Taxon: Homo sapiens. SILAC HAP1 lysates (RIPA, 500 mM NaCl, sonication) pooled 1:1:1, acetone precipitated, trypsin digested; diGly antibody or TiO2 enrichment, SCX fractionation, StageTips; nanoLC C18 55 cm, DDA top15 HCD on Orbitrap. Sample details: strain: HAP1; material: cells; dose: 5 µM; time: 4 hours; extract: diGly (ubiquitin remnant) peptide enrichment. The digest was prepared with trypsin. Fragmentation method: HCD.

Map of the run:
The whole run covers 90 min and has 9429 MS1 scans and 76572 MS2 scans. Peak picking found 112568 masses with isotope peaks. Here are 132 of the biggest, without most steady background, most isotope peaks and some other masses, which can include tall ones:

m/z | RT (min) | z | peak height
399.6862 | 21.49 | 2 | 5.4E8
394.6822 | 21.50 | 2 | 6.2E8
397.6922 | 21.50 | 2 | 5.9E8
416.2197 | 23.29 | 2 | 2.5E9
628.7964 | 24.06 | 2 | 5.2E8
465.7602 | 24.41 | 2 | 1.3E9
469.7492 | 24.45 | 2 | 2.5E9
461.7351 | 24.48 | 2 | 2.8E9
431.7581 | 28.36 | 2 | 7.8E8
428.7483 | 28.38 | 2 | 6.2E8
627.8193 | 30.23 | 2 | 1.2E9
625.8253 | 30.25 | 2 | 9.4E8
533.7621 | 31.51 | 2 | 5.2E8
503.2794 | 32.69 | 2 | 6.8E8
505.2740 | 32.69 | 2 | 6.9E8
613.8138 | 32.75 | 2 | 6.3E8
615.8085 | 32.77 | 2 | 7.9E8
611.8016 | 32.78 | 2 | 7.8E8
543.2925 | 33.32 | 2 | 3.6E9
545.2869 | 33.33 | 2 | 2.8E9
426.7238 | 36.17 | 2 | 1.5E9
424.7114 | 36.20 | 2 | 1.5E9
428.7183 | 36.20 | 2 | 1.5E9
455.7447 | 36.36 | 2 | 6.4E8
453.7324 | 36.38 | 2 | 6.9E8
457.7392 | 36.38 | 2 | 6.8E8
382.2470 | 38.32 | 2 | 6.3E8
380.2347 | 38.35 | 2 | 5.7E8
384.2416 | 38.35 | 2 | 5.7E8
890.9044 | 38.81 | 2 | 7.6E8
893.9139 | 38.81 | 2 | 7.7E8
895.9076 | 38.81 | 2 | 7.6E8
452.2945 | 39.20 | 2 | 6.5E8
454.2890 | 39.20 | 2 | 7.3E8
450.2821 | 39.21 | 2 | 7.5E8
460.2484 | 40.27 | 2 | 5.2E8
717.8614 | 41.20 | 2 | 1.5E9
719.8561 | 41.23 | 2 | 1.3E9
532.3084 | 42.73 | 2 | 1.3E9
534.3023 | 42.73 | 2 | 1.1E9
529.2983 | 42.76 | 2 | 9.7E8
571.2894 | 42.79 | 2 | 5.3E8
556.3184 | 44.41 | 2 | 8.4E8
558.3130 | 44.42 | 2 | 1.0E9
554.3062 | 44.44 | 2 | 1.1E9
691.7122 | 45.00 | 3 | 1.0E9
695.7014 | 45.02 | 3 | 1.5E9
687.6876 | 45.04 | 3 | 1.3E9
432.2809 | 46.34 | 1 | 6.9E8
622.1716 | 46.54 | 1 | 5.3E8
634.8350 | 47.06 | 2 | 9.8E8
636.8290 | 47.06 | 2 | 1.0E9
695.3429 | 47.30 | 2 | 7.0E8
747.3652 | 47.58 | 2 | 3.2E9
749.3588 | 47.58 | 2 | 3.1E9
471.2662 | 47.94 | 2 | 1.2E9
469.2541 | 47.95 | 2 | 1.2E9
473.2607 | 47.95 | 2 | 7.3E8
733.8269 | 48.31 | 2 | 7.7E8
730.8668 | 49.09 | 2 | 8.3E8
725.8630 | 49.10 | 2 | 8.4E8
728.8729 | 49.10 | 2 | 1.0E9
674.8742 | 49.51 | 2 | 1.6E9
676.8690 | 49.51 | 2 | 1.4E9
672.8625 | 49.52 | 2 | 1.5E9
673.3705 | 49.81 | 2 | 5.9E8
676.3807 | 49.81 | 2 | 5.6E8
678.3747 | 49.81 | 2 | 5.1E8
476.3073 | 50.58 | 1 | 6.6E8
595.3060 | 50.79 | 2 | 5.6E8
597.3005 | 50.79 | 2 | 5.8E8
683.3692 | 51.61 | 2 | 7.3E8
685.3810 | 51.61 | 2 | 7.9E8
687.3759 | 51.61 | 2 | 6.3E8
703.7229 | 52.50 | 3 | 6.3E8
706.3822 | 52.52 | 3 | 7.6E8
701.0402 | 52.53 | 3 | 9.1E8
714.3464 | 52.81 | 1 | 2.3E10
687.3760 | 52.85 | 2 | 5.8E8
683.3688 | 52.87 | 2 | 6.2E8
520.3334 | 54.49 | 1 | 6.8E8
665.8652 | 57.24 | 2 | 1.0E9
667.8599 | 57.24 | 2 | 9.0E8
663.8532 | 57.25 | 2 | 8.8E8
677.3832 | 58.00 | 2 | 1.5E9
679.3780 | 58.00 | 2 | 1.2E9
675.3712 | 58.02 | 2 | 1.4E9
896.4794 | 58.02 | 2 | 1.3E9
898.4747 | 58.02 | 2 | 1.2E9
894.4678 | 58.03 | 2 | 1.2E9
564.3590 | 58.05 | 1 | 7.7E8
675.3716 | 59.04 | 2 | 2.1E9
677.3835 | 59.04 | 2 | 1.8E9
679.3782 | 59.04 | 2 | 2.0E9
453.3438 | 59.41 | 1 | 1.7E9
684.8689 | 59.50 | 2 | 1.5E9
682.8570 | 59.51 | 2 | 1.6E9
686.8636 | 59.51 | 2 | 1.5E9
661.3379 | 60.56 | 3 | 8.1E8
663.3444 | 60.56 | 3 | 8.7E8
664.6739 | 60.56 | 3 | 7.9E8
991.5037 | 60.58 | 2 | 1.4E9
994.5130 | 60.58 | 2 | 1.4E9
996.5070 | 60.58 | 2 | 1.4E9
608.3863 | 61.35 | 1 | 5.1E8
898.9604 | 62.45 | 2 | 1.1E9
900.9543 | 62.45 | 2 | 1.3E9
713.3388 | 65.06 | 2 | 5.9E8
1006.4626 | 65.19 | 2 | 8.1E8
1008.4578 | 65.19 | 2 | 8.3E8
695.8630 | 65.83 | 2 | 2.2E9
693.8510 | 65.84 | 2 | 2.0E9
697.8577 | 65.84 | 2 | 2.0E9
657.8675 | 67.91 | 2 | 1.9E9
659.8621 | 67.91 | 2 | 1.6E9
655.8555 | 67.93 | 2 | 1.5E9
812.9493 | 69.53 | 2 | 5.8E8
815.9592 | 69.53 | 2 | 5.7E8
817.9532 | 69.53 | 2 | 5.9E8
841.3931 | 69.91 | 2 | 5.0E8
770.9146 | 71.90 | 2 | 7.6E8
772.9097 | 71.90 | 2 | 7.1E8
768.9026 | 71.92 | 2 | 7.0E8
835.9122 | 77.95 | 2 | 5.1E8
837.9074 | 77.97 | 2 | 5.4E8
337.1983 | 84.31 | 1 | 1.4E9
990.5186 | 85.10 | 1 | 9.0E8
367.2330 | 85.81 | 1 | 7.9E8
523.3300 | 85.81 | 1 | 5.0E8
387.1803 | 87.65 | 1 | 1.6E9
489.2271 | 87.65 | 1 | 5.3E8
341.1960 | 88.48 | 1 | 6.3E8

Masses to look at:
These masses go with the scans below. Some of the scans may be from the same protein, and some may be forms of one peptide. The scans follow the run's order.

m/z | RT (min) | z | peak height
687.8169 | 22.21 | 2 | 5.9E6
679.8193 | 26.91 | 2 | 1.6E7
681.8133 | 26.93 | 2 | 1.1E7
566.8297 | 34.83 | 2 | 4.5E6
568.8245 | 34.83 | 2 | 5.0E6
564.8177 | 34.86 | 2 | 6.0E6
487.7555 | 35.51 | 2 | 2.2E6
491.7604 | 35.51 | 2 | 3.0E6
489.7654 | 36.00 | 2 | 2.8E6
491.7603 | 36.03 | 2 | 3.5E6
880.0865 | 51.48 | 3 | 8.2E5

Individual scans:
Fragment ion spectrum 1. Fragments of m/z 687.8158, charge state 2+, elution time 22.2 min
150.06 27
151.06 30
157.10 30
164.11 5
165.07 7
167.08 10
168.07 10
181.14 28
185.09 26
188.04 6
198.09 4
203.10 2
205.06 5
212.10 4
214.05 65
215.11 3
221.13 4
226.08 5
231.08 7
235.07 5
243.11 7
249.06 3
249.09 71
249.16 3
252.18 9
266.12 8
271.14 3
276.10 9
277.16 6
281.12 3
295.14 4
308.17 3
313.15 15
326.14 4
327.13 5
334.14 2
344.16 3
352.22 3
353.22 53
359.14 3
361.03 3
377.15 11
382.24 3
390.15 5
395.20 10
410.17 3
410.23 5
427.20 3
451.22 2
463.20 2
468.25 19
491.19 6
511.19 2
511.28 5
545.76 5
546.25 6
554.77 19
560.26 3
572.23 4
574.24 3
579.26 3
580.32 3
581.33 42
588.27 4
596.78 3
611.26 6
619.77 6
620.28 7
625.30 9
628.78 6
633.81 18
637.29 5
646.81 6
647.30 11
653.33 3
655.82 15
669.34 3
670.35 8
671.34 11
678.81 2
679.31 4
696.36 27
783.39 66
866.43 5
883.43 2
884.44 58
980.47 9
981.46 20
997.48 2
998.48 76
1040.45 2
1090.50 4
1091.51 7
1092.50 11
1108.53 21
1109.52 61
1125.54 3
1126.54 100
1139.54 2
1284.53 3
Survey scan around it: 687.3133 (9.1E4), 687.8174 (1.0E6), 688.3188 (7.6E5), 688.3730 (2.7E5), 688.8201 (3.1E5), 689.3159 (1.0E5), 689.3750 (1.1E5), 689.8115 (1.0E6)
Annotated peaks: 181.14 [y(1)]; 252.18 [y(2)]; 353.22 [y(3)]; 468.25 [y(4)]; 581.33 [y(5)]; 696.36 [y(6)]; 783.39 [y(7)]; 884.44 [y(8)]; 998.48 [y(9)]; 1126.54 [y(10)]; 637.29 [y(11)^2+]; 249.09 [b(2)]; 377.15 [b(3)]; 491.19 [b(4)]; 164.11 [y(1)-NH3]; 451.22 [y(4)-NH3]; 866.43 [y(8)-H2O]; 980.47 [y(9)-H2O]; 981.46 [y(9)-NH3]; 1108.53 [y(10)-H2O]; 1109.52 [y(10)-NH3]; 554.77 [y(10)-H2O^2+]; 628.78 [y(11)-NH3^2+]; 185.09 [b(2)-CH4SO]; 231.08 [b(2)-H2O]; 313.15 [b(3)-CH4SO]; 359.14 [b(3)-H2O]; 427.20 [b(4)-CH4SO]; 574.24 [b(5)-H2O]; 463.20 [a(4)]; 655.82 [precursor-CH4SO^2+]; 678.81 [precursor-H2O^2+]; 679.31 [precursor-NH3^2+]; 215.11 [internal-QN-CO]; 243.11 [internal-QN]; 276.10 [internal-M(+15.99)Q]; 326.14 [internal-QNT-H2O]; 344.16 [internal-QNT]; 390.15 [internal-M(+15.99)QN]
Sequence: TM(+15.99)QNTSDLDTAR(+6.02) - 99%
Source protein: Junction plakoglobin (JUP, P14923)

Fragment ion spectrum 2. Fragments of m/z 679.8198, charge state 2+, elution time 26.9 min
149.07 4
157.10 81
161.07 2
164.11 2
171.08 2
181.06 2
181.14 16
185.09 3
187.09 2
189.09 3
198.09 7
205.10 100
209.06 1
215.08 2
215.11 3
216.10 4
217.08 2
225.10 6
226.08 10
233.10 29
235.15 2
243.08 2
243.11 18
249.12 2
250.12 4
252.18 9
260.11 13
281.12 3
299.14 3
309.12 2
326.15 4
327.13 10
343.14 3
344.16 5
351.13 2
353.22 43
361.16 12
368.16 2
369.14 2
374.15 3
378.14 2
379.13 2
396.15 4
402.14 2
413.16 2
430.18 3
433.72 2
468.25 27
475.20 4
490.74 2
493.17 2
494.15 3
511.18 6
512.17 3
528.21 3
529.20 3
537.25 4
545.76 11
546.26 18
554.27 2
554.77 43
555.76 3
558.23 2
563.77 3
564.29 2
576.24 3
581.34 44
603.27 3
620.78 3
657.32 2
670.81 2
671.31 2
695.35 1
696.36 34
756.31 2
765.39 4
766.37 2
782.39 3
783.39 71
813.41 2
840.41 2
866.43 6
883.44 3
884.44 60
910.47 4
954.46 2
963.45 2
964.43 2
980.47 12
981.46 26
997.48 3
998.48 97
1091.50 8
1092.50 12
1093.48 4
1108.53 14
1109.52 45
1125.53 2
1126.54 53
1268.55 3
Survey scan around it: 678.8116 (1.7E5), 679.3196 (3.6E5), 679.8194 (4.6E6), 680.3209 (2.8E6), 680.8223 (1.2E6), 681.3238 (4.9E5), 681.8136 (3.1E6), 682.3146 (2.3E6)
Compared with scan 1, the neutral mass is about 15.99 Da lighter. The peaks in common include that scan's y(3), y(4), y(5), y(6), y(7), y(8), y(9) and y(10). Shifted by that mass: scan 1's b(2) to 233.10, b(3) to 361.16, b(4) to 475.20.
Annotated peaks: 181.14 [y(1)]; 252.18 [y(2)]; 353.22 [y(3)]; 468.25 [y(4)]; 581.34 [y(5)]; 696.36 [y(6)]; 783.39 [y(7)]; 884.44 [y(8)]; 998.48 [y(9)]; 1126.54 [y(10)]; 563.77 [y(10)^2+]; 233.10 [b(2)]; 361.16 [b(3)]; 475.20 [b(4)]; 576.24 [b(5)]; 164.11 [y(1)-NH3]; 235.15 [y(2)-NH3]; 765.39 [y(7)-H2O]; 766.37 [y(7)-NH3]; 866.43 [y(8)-H2O]; 433.72 [y(8)-H2O^2+]; 980.47 [y(9)-H2O]; 981.46 [y(9)-NH3]; 490.74 [y(9)-H2O^2+]; 1108.53 [y(10)-H2O]; 1109.52 [y(10)-NH3]; 554.77 [y(10)-H2O^2+]; 620.78 [y(11)-NH3^2+]; 215.08 [b(2)-H2O]; 343.14 [b(3)-H2O]; 558.23 [b(5)-H2O]; 205.10 [a(2)]; 670.81 [precursor-H2O^2+]; 671.31 [precursor-NH3^2+]; 171.08 [internal-TS-H2O]; 189.09 [internal-TS]; 198.09 [internal-NT-H2O]; 215.11 [internal-QN-CO]; 216.10 [internal-NT]; 217.08 [internal-DT]; 243.11 [internal-QN]; 260.11 [internal-MQ]; 326.15 [internal-QNT-H2O]; 344.16 [internal-QNT]; 374.15 [internal-MQN]
Sequence: TMQNTSDLDTAR(+6.02) - 99%
Source protein: Junction plakoglobin (JUP, P14923)

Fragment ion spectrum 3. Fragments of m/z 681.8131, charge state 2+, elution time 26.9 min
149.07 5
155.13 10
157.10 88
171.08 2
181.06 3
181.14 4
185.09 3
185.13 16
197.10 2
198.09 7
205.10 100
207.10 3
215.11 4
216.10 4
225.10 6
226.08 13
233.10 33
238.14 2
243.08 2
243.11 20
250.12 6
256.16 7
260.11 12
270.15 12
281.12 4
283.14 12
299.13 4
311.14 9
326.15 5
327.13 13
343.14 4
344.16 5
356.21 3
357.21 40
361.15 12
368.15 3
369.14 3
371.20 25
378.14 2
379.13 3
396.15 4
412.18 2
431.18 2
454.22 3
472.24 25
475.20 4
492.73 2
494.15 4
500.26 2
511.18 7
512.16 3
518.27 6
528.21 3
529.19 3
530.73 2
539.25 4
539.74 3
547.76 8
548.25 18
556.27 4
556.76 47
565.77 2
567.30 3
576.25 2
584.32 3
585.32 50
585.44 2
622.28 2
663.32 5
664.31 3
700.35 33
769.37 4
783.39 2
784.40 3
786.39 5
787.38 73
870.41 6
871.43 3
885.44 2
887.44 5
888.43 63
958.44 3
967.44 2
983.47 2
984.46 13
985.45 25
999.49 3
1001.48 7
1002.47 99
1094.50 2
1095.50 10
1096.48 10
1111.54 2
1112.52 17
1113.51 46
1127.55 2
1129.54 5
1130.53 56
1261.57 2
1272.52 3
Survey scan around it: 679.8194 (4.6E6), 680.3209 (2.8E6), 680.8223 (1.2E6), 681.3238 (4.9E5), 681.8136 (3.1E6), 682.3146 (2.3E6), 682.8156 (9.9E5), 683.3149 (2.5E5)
Compared with scan 2, the neutral mass is about 3.99 Da heavier. Recurring here: that scan's b(2), b(3), b(4) and b(5). Shifted by that mass: scan 2's y(1) to 185.13, y(2) to 256.16, y(3) to 357.21, y(4) to 472.24, y(5) to 585.32.
Annotated peaks: 185.13 [y(1)]; 256.16 [y(2)]; 357.21 [y(3)]; 472.24 [y(4)]; 585.32 [y(5)]; 700.35 [y(6)]; 787.38 [y(7)]; 888.43 [y(8)]; 1002.47 [y(9)]; 1130.53 [y(10)]; 565.77 [y(10)^2+]; 1261.57 [y(11)]; 233.10 [b(2)]; 361.15 [b(3)]; 475.20 [b(4)]; 576.25 [b(5)]; 769.37 [y(7)-H2O]; 870.41 [y(8)-H2O]; 984.46 [y(9)-H2O]; 985.45 [y(9)-NH3]; 1112.52 [y(10)-H2O]; 1113.51 [y(10)-NH3]; 556.76 [y(10)-H2O^2+]; 622.28 [y(11)-H2O^2+]; 343.14 [b(3)-H2O]; 205.10 [a(2)]; 548.25 [a(5)]; 198.09 [internal-NT-H2O]; 215.11 [internal-QN-CO]; 216.10 [internal-NT]; 243.11 [internal-QN]; 260.11 [internal-MQ]; 326.15 [internal-QNT-H2O]; 344.16 [internal-QNT]
Sequence: TMQNTSDLDTAR(+10.01) - 99%
Source protein: Junction plakoglobin (JUP, P14923)

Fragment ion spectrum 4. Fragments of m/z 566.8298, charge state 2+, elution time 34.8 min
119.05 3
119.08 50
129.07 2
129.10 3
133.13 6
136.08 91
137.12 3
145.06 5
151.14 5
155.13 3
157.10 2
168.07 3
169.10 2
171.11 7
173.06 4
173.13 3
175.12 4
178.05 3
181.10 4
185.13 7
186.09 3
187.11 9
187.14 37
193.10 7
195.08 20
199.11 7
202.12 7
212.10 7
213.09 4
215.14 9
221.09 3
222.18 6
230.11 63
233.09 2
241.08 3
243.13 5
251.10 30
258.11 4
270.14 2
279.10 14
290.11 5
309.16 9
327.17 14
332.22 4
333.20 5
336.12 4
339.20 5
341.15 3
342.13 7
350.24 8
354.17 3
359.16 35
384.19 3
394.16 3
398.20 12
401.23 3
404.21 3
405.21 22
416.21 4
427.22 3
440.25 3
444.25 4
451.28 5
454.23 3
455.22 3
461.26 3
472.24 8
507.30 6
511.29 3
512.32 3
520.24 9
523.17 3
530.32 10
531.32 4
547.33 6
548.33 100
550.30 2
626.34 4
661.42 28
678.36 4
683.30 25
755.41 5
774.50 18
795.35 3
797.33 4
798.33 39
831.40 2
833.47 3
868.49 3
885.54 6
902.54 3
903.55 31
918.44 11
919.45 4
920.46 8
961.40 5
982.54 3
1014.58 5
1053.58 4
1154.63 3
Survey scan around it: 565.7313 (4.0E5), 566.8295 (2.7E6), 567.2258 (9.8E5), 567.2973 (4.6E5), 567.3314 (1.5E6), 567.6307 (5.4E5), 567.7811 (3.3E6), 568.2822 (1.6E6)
Annotated peaks: 151.14 [y(1)]; 222.18 [y(2)]; 350.24 [y(3)]; 451.28 [y(4)]; 548.33 [y(5)]; 661.42 [y(6)]; 774.50 [y(7)]; 903.55 [y(8)]; 230.11 [b(2)]; 359.16 [b(3)]; 472.24 [b(4)]; 133.13 [y(1)-H2O]; 332.22 [y(3)-H2O]; 333.20 [y(3)-NH3]; 530.32 [y(5)-H2O]; 531.32 [y(5)-NH3]; 885.54 [y(8)-H2O]; 1014.58 [y(9)-NH3]; 507.30 [y(9)-H2O^2+]; 212.10 [b(2)-H2O]; 213.09 [b(2)-NH3]; 341.15 [b(3)-H2O]; 342.13 [b(3)-NH3]; 454.23 [b(4)-H2O]; 455.22 [b(4)-NH3]; 202.12 [a(2)]; 444.25 [a(4)]; 309.16 [internal-PTQ-H2O]; 327.17 [internal-PTQ]; 398.20 [internal-PTQA]; 440.25 [internal-IPTQ]
Sequence: TQEIIPTQAK(+4.03) - 99%
Source protein: Conserved oligomeric Golgi complex subunit 1 (COG1, Q8WTW3)

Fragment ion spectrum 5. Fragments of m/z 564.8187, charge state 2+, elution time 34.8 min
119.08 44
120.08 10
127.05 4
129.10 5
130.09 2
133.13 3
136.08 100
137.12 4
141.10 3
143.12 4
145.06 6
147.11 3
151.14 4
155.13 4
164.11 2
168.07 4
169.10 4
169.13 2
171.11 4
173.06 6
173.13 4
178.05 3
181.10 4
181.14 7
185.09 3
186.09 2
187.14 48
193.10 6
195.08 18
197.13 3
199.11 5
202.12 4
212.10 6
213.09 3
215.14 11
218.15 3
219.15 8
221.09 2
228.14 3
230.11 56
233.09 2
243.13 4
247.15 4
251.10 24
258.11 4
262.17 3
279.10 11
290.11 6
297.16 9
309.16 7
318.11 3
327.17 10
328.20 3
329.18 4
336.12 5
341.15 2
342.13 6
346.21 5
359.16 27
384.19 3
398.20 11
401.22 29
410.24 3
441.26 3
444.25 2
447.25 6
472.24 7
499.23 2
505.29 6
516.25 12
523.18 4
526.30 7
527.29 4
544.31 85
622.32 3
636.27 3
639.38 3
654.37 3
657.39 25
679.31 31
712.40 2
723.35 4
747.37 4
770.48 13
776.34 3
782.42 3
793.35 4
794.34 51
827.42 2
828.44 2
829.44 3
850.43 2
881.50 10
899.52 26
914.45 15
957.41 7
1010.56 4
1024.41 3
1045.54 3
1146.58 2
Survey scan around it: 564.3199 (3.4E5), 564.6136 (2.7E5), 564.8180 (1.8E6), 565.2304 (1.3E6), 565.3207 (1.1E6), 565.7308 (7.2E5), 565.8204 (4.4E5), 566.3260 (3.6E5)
Compared with scan 4, this peptide measures about 4.02 Da lighter. Shared peaks include scan 4's b(2), b(3) and b(4). Moved by the same mass: scan 4's y(1) to 147.11, y(2) to 218.15, y(3) to 346.21, y(4) to 447.25, y(5) to 544.31.
Annotated peaks: 147.11 [y(1)]; 218.15 [y(2)]; 346.21 [y(3)]; 447.25 [y(4)]; 544.31 [y(5)]; 657.39 [y(6)]; 770.48 [y(7)]; 899.52 [y(8)]; 230.11 [b(2)]; 359.16 [b(3)]; 472.24 [b(4)]; 129.10 [y(1)-H2O]; 130.09 [y(1)-NH3]; 328.20 [y(3)-H2O]; 329.18 [y(3)-NH3]; 526.30 [y(5)-H2O]; 639.38 [y(6)-H2O]; 881.50 [y(8)-H2O]; 441.26 [y(8)-H2O^2+]; 1010.56 [y(9)-NH3]; 505.29 [y(9)-H2O^2+]; 212.10 [b(2)-H2O]; 213.09 [b(2)-NH3]; 341.15 [b(3)-H2O]; 342.13 [b(3)-NH3]; 202.12 [a(2)]; 444.25 [a(4)]; 309.16 [internal-PTQ-H2O]; 327.17 [internal-PTQ]; 398.20 [internal-PTQA]
Sequence: TQEIIPTQAK - 99%
Source protein: Conserved oligomeric Golgi complex subunit 1 (COG1, Q8WTW3)

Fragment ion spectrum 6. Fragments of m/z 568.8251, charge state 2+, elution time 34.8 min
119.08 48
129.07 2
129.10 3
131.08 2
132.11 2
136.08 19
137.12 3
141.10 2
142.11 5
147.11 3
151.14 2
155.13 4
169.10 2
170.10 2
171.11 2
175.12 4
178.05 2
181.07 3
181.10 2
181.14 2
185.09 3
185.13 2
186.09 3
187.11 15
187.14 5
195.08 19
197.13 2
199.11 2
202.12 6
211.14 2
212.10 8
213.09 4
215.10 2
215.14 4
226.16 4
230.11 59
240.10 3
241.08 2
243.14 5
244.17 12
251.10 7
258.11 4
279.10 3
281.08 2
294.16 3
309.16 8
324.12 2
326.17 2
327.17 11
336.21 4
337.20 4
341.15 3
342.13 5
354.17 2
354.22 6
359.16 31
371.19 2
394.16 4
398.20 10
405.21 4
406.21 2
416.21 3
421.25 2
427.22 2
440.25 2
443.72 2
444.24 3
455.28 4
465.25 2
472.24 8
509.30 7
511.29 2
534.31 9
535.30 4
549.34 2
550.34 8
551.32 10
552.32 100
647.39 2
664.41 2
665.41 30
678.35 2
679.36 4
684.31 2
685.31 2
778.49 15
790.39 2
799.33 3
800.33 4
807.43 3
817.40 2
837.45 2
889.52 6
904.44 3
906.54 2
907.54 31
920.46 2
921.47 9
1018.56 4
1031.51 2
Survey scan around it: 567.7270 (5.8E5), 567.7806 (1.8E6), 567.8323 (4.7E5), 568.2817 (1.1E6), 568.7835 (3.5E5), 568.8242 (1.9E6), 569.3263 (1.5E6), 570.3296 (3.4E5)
Compared with scan 5, the neutral mass is about 8.01 Da heavier. Recurring here: scan 5's b(2), b(3) and b(4). Shifted by that mass: that scan's y(1) to 155.13, y(2) to 226.16, y(3) to 354.22, y(5) to 552.32, y(6) to 665.41.
Annotated peaks: 155.13 [y(1)]; 226.16 [y(2)]; 354.22 [y(3)]; 552.32 [y(5)]; 665.41 [y(6)]; 778.49 [y(7)]; 907.54 [y(8)]; 230.11 [b(2)]; 359.16 [b(3)]; 472.24 [b(4)]; 137.12 [y(1)-H2O]; 336.21 [y(3)-H2O]; 337.20 [y(3)-NH3]; 534.31 [y(5)-H2O]; 647.39 [y(6)-H2O]; 889.52 [y(8)-H2O]; 509.30 [y(9)-H2O^2+]; 212.10 [b(2)-H2O]; 213.09 [b(2)-NH3]; 341.15 [b(3)-H2O]; 342.13 [b(3)-NH3]; 202.12 [a(2)]; 171.11 [internal-PT-CO]; 181.10 [internal-PT-H2O]; 199.11 [internal-PT]; 211.14 [internal-IP]; 215.14 [internal-EI-CO]; 240.10 [internal-QE-H2O]; 243.14 [internal-EI]; 258.11 [internal-QE]; 309.16 [internal-PTQ-H2O]; 327.17 [internal-PTQ]; 371.19 [internal-QEI]; 398.20 [internal-PTQA]; 440.25 [internal-IPTQ]
Sequence: TQEIIPTQAK(+8.01) - 99%
Source protein: Conserved oligomeric Golgi complex subunit 1 (COG1, Q8WTW3)

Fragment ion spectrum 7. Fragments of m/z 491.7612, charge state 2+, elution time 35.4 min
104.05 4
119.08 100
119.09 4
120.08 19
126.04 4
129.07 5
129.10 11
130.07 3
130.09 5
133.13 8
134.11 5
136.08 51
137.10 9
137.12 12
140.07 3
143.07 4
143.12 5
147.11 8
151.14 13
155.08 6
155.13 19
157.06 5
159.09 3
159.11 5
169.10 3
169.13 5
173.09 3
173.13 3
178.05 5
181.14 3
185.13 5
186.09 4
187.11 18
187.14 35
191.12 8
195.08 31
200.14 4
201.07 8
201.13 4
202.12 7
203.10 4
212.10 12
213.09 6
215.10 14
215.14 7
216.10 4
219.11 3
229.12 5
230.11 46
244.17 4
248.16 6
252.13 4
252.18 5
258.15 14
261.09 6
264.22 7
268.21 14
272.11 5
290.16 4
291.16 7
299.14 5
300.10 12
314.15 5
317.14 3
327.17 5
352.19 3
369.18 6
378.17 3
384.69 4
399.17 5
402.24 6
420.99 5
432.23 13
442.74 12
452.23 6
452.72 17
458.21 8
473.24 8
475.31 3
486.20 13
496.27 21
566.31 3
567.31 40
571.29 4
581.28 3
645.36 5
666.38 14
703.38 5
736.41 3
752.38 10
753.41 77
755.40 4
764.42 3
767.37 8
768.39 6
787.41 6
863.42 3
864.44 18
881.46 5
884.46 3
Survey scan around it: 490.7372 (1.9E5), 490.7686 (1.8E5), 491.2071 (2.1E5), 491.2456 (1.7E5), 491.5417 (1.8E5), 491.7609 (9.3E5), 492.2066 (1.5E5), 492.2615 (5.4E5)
Annotated peaks: 155.13 [y(1)]; 268.21 [y(2)]; 496.27 [y(3)]; 567.31 [y(4)]; 666.38 [y(5)]; 753.41 [y(6)]; 881.46 [y(7)]; 230.11 [b(2)]; 317.14 [b(3)]; 137.12 [y(1)-H2O]; 864.44 [y(7)-NH3]; 432.23 [y(7)-H2O^2+]; 212.10 [b(2)-H2O]; 213.09 [b(2)-NH3]; 299.14 [b(3)-H2O]; 202.12 [a(2)]; 258.15 [internal-SVA]; 399.17 [internal-VAC[+125.0477]]; 486.20 [internal-SVAC[+125.0477]]
Sequence: TQSVAC[+125.0477]IK[+8.0142] - 90%
Source protein: Conserved oligomeric Golgi complex subunit 1 (COG1, Q8WTW3)

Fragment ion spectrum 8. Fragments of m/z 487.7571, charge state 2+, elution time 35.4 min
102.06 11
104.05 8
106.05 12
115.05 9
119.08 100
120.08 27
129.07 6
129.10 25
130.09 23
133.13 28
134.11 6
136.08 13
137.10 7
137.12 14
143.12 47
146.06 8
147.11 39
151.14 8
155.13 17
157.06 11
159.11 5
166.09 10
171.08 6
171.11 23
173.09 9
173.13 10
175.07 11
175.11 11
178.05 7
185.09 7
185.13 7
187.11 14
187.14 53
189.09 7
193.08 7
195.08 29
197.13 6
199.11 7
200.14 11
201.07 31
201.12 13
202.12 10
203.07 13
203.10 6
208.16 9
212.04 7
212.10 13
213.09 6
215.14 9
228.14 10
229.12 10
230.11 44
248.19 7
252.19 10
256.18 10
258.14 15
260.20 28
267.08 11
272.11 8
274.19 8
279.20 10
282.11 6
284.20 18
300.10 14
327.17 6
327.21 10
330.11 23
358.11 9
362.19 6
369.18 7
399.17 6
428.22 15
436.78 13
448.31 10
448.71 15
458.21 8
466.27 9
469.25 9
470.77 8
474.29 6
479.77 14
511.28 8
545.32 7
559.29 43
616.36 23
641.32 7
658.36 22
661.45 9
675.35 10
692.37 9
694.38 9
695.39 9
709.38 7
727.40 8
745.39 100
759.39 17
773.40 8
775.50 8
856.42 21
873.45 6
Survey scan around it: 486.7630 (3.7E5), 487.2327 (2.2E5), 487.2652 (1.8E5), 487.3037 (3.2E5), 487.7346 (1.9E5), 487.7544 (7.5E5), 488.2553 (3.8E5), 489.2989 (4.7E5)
Compared with scan 7, the neutral mass is about 8.01 Da lighter. Recurring here: that scan's b(2). Moved by the same mass: that scan's y(2) to 260.20, y(4) to 559.29, y(5) to 658.36, y(6) to 745.39, y(7) to 873.45.
Annotated peaks: 147.11 [y(1)]; 260.20 [y(2)]; 559.29 [y(4)]; 658.36 [y(5)]; 745.39 [y(6)]; 873.45 [y(7)]; 230.11 [b(2)]; 129.10 [y(1)-H2O]; 130.09 [y(1)-NH3]; 856.42 [y(7)-NH3]; 428.22 [y(7)-H2O^2+]; 212.10 [b(2)-H2O]; 213.09 [b(2)-NH3]; 202.12 [a(2)]; 258.14 [internal-SVA]; 399.17 [internal-VAC[+125.0477]]
Sequence: TQSVAC[+125.0477]IK - 90%
Source protein: Conserved oligomeric Golgi complex subunit 1 (COG1, Q8WTW3)

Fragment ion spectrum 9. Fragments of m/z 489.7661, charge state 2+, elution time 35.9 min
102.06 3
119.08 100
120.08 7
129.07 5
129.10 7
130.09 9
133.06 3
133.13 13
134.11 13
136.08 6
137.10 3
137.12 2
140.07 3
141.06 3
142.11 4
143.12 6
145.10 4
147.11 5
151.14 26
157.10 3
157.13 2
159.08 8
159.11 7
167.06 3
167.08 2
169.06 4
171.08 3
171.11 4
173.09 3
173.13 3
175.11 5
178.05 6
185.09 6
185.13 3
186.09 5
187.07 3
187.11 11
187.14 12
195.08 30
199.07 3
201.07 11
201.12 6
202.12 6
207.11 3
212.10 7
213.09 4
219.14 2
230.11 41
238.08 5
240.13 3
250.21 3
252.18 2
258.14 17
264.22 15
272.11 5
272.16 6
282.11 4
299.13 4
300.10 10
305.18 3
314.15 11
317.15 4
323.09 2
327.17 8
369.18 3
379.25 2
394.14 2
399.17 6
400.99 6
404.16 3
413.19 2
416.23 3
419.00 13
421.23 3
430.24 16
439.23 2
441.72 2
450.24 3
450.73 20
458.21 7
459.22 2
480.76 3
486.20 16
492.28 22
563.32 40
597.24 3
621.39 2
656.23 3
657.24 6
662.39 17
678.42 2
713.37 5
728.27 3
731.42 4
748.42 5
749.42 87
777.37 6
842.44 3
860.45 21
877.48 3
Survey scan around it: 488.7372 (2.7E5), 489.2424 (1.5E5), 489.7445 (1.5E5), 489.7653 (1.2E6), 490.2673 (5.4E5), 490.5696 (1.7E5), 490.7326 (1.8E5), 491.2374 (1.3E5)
Against scan 8, this peptide measures about 4.02 Da heavier. The peaks in common include scan 8's b(2). Shifted by that mass: scan 8's y(2) to 264.22, y(4) to 563.32, y(5) to 662.39, y(6) to 749.42, y(7) to 877.48.
Annotated peaks: 151.14 [y(1)]; 264.22 [y(2)]; 492.28 [y(3)]; 563.32 [y(4)]; 662.39 [y(5)]; 749.42 [y(6)]; 877.48 [y(7)]; 230.11 [b(2)]; 317.15 [b(3)]; 133.13 [y(1)-H2O]; 134.11 [y(1)-NH3]; 860.45 [y(7)-NH3]; 430.24 [y(7)-H2O^2+]; 212.10 [b(2)-H2O]; 213.09 [b(2)-NH3]; 299.13 [b(3)-H2O]; 202.12 [a(2)]; 480.76 [precursor-H2O^2+]; 240.13 [internal-SVA-H2O]; 258.14 [internal-SVA]; 399.17 [internal-VAC[+125.0477]]; 413.19 [internal-AC[+125.0477]I]; 486.20 [internal-SVAC[+125.0477]]
Sequence: TQSVAC[+125.0477]IK[+4.0251] - 90%
Source protein: Conserved oligomeric Golgi complex subunit 1 (COG1, Q8WTW3)

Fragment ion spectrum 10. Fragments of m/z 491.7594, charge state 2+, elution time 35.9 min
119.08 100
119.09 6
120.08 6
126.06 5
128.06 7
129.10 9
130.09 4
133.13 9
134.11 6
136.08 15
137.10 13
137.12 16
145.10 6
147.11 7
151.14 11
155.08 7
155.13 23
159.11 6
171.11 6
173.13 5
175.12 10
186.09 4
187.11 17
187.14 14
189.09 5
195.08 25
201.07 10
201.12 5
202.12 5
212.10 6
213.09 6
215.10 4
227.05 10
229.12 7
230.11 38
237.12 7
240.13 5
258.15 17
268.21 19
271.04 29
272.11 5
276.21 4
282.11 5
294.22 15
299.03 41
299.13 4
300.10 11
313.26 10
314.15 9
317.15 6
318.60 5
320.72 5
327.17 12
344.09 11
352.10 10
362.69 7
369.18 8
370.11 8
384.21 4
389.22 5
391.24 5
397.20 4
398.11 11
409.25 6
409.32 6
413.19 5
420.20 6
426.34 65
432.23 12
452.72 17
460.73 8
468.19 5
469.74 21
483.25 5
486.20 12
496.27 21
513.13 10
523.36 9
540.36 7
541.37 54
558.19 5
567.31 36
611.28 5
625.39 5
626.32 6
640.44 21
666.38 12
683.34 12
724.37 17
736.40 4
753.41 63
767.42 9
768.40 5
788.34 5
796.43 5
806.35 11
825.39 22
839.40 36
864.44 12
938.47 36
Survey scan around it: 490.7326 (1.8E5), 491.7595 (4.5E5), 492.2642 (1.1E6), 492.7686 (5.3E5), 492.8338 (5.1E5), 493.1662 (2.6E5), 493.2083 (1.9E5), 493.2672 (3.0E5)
Same precursor as scan 7 and at about the same time. The peaks in common include that scan's b(2), b(3), y(1), y(2), y(3), y(4), y(5) and y(6).
Annotated peaks: 155.13 [y(1)]; 268.21 [y(2)]; 496.27 [y(3)]; 567.31 [y(4)]; 666.38 [y(5)]; 753.41 [y(6)]; 230.11 [b(2)]; 317.15 [b(3)]; 137.12 [y(1)-H2O]; 864.44 [y(7)-NH3]; 432.23 [y(7)-H2O^2+]; 212.10 [b(2)-H2O]; 213.09 [b(2)-NH3]; 299.13 [b(3)-H2O]; 202.12 [a(2)]; 483.25 [precursor-NH3^2+]; 240.13 [internal-SVA-H2O]; 258.15 [internal-SVA]; 413.19 [internal-AC[+125.0477]I]; 486.20 [internal-SVAC[+125.0477]]
Sequence: TQSVAC[+125.0477]IK[+8.0142] - 90%
Source protein: Conserved oligomeric Golgi complex subunit 1 (COG1, Q8WTW3)

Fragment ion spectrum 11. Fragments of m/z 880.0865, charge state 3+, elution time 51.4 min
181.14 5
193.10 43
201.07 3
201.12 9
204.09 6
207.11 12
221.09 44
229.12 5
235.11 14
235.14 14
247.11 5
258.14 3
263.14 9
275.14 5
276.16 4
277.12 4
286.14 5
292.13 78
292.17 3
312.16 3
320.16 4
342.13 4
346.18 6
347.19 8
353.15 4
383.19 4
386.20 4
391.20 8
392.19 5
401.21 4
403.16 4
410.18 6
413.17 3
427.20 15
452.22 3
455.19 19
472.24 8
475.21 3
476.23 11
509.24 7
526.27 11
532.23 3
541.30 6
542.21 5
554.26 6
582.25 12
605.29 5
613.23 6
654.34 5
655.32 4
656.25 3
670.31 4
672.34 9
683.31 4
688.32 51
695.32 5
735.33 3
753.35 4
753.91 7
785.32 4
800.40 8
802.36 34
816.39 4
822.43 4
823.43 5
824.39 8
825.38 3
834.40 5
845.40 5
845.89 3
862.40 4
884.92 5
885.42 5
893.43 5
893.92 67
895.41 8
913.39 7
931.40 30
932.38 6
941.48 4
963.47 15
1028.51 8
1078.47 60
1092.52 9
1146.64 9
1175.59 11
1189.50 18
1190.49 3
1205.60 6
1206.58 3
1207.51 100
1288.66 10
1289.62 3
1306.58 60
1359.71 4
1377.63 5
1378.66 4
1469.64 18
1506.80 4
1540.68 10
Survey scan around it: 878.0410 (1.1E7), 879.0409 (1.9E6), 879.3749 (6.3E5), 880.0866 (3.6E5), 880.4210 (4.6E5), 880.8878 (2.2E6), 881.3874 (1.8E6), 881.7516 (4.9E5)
Annotated peaks: 181.14 [y(1)]; 541.30 [y(5)]; 672.34 [y(6)]; 800.40 [y(7)]; 963.47 [y(8)]; 1092.52 [y(9)]; 1205.60 [y(10)]; 1377.63 [y(12)]; 845.40 [y(15)^2+]; 893.92 [y(16)^2+]; 753.35 [b(7)]; 654.34 [y(6)-H2O]; 655.32 [y(6)-NH3]; 392.19 [y(7)-NH3^2+]; 884.92 [y(16)-H2O^2+]; 885.42 [y(16)-NH3^2+]; 286.14 [b(3)-H2O]; 735.33 [b(7)-H2O]; 834.40 [b(8)-H2O]; 1028.51 [b(10)-H2O]; 276.16 [a(3)]
Sequence: TTTYTQGVPPSQGDLEYQMSTTAR(+6.02) - 90%
Source protein: Junction plakoglobin (JUP, P14923)

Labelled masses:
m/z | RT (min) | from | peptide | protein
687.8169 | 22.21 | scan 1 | TM(+15.99)QNTSDLDTAR(+6.02) | JUP
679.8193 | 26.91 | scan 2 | TMQNTSDLDTAR(+6.02) | JUP
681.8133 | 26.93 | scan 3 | TMQNTSDLDTAR(+10.01) | JUP
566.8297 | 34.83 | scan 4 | TQEIIPTQAK(+4.03) | COG1
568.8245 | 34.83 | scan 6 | TQEIIPTQAK(+8.01) | COG1
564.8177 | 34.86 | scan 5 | TQEIIPTQAK | COG1
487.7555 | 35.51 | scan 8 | TQSVAC[+125.0477]IK | COG1
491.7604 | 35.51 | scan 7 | TQSVAC[+125.0477]IK[+8.0142] | COG1
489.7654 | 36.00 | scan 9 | TQSVAC[+125.0477]IK[+4.0251] | COG1
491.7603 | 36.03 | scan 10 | TQSVAC[+125.0477]IK[+8.0142] | COG1
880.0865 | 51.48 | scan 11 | TTTYTQGVPPSQGDLEYQMSTTAR(+6.02) | JUP

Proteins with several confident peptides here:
- Scans 1, 2, 3 and 11: 2 peptides of Junction plakoglobin (JUP, P14923). These scans cover residues 58-81 and 192-203 of its 745 residues.
- Scans 4, 5, 6, 7, 8, 9 and 10: 2 peptides of Conserved oligomeric Golgi complex subunit 1 (COG1, Q8WTW3). These scans cover residues 572-579 and 657-666 of its 980 residues.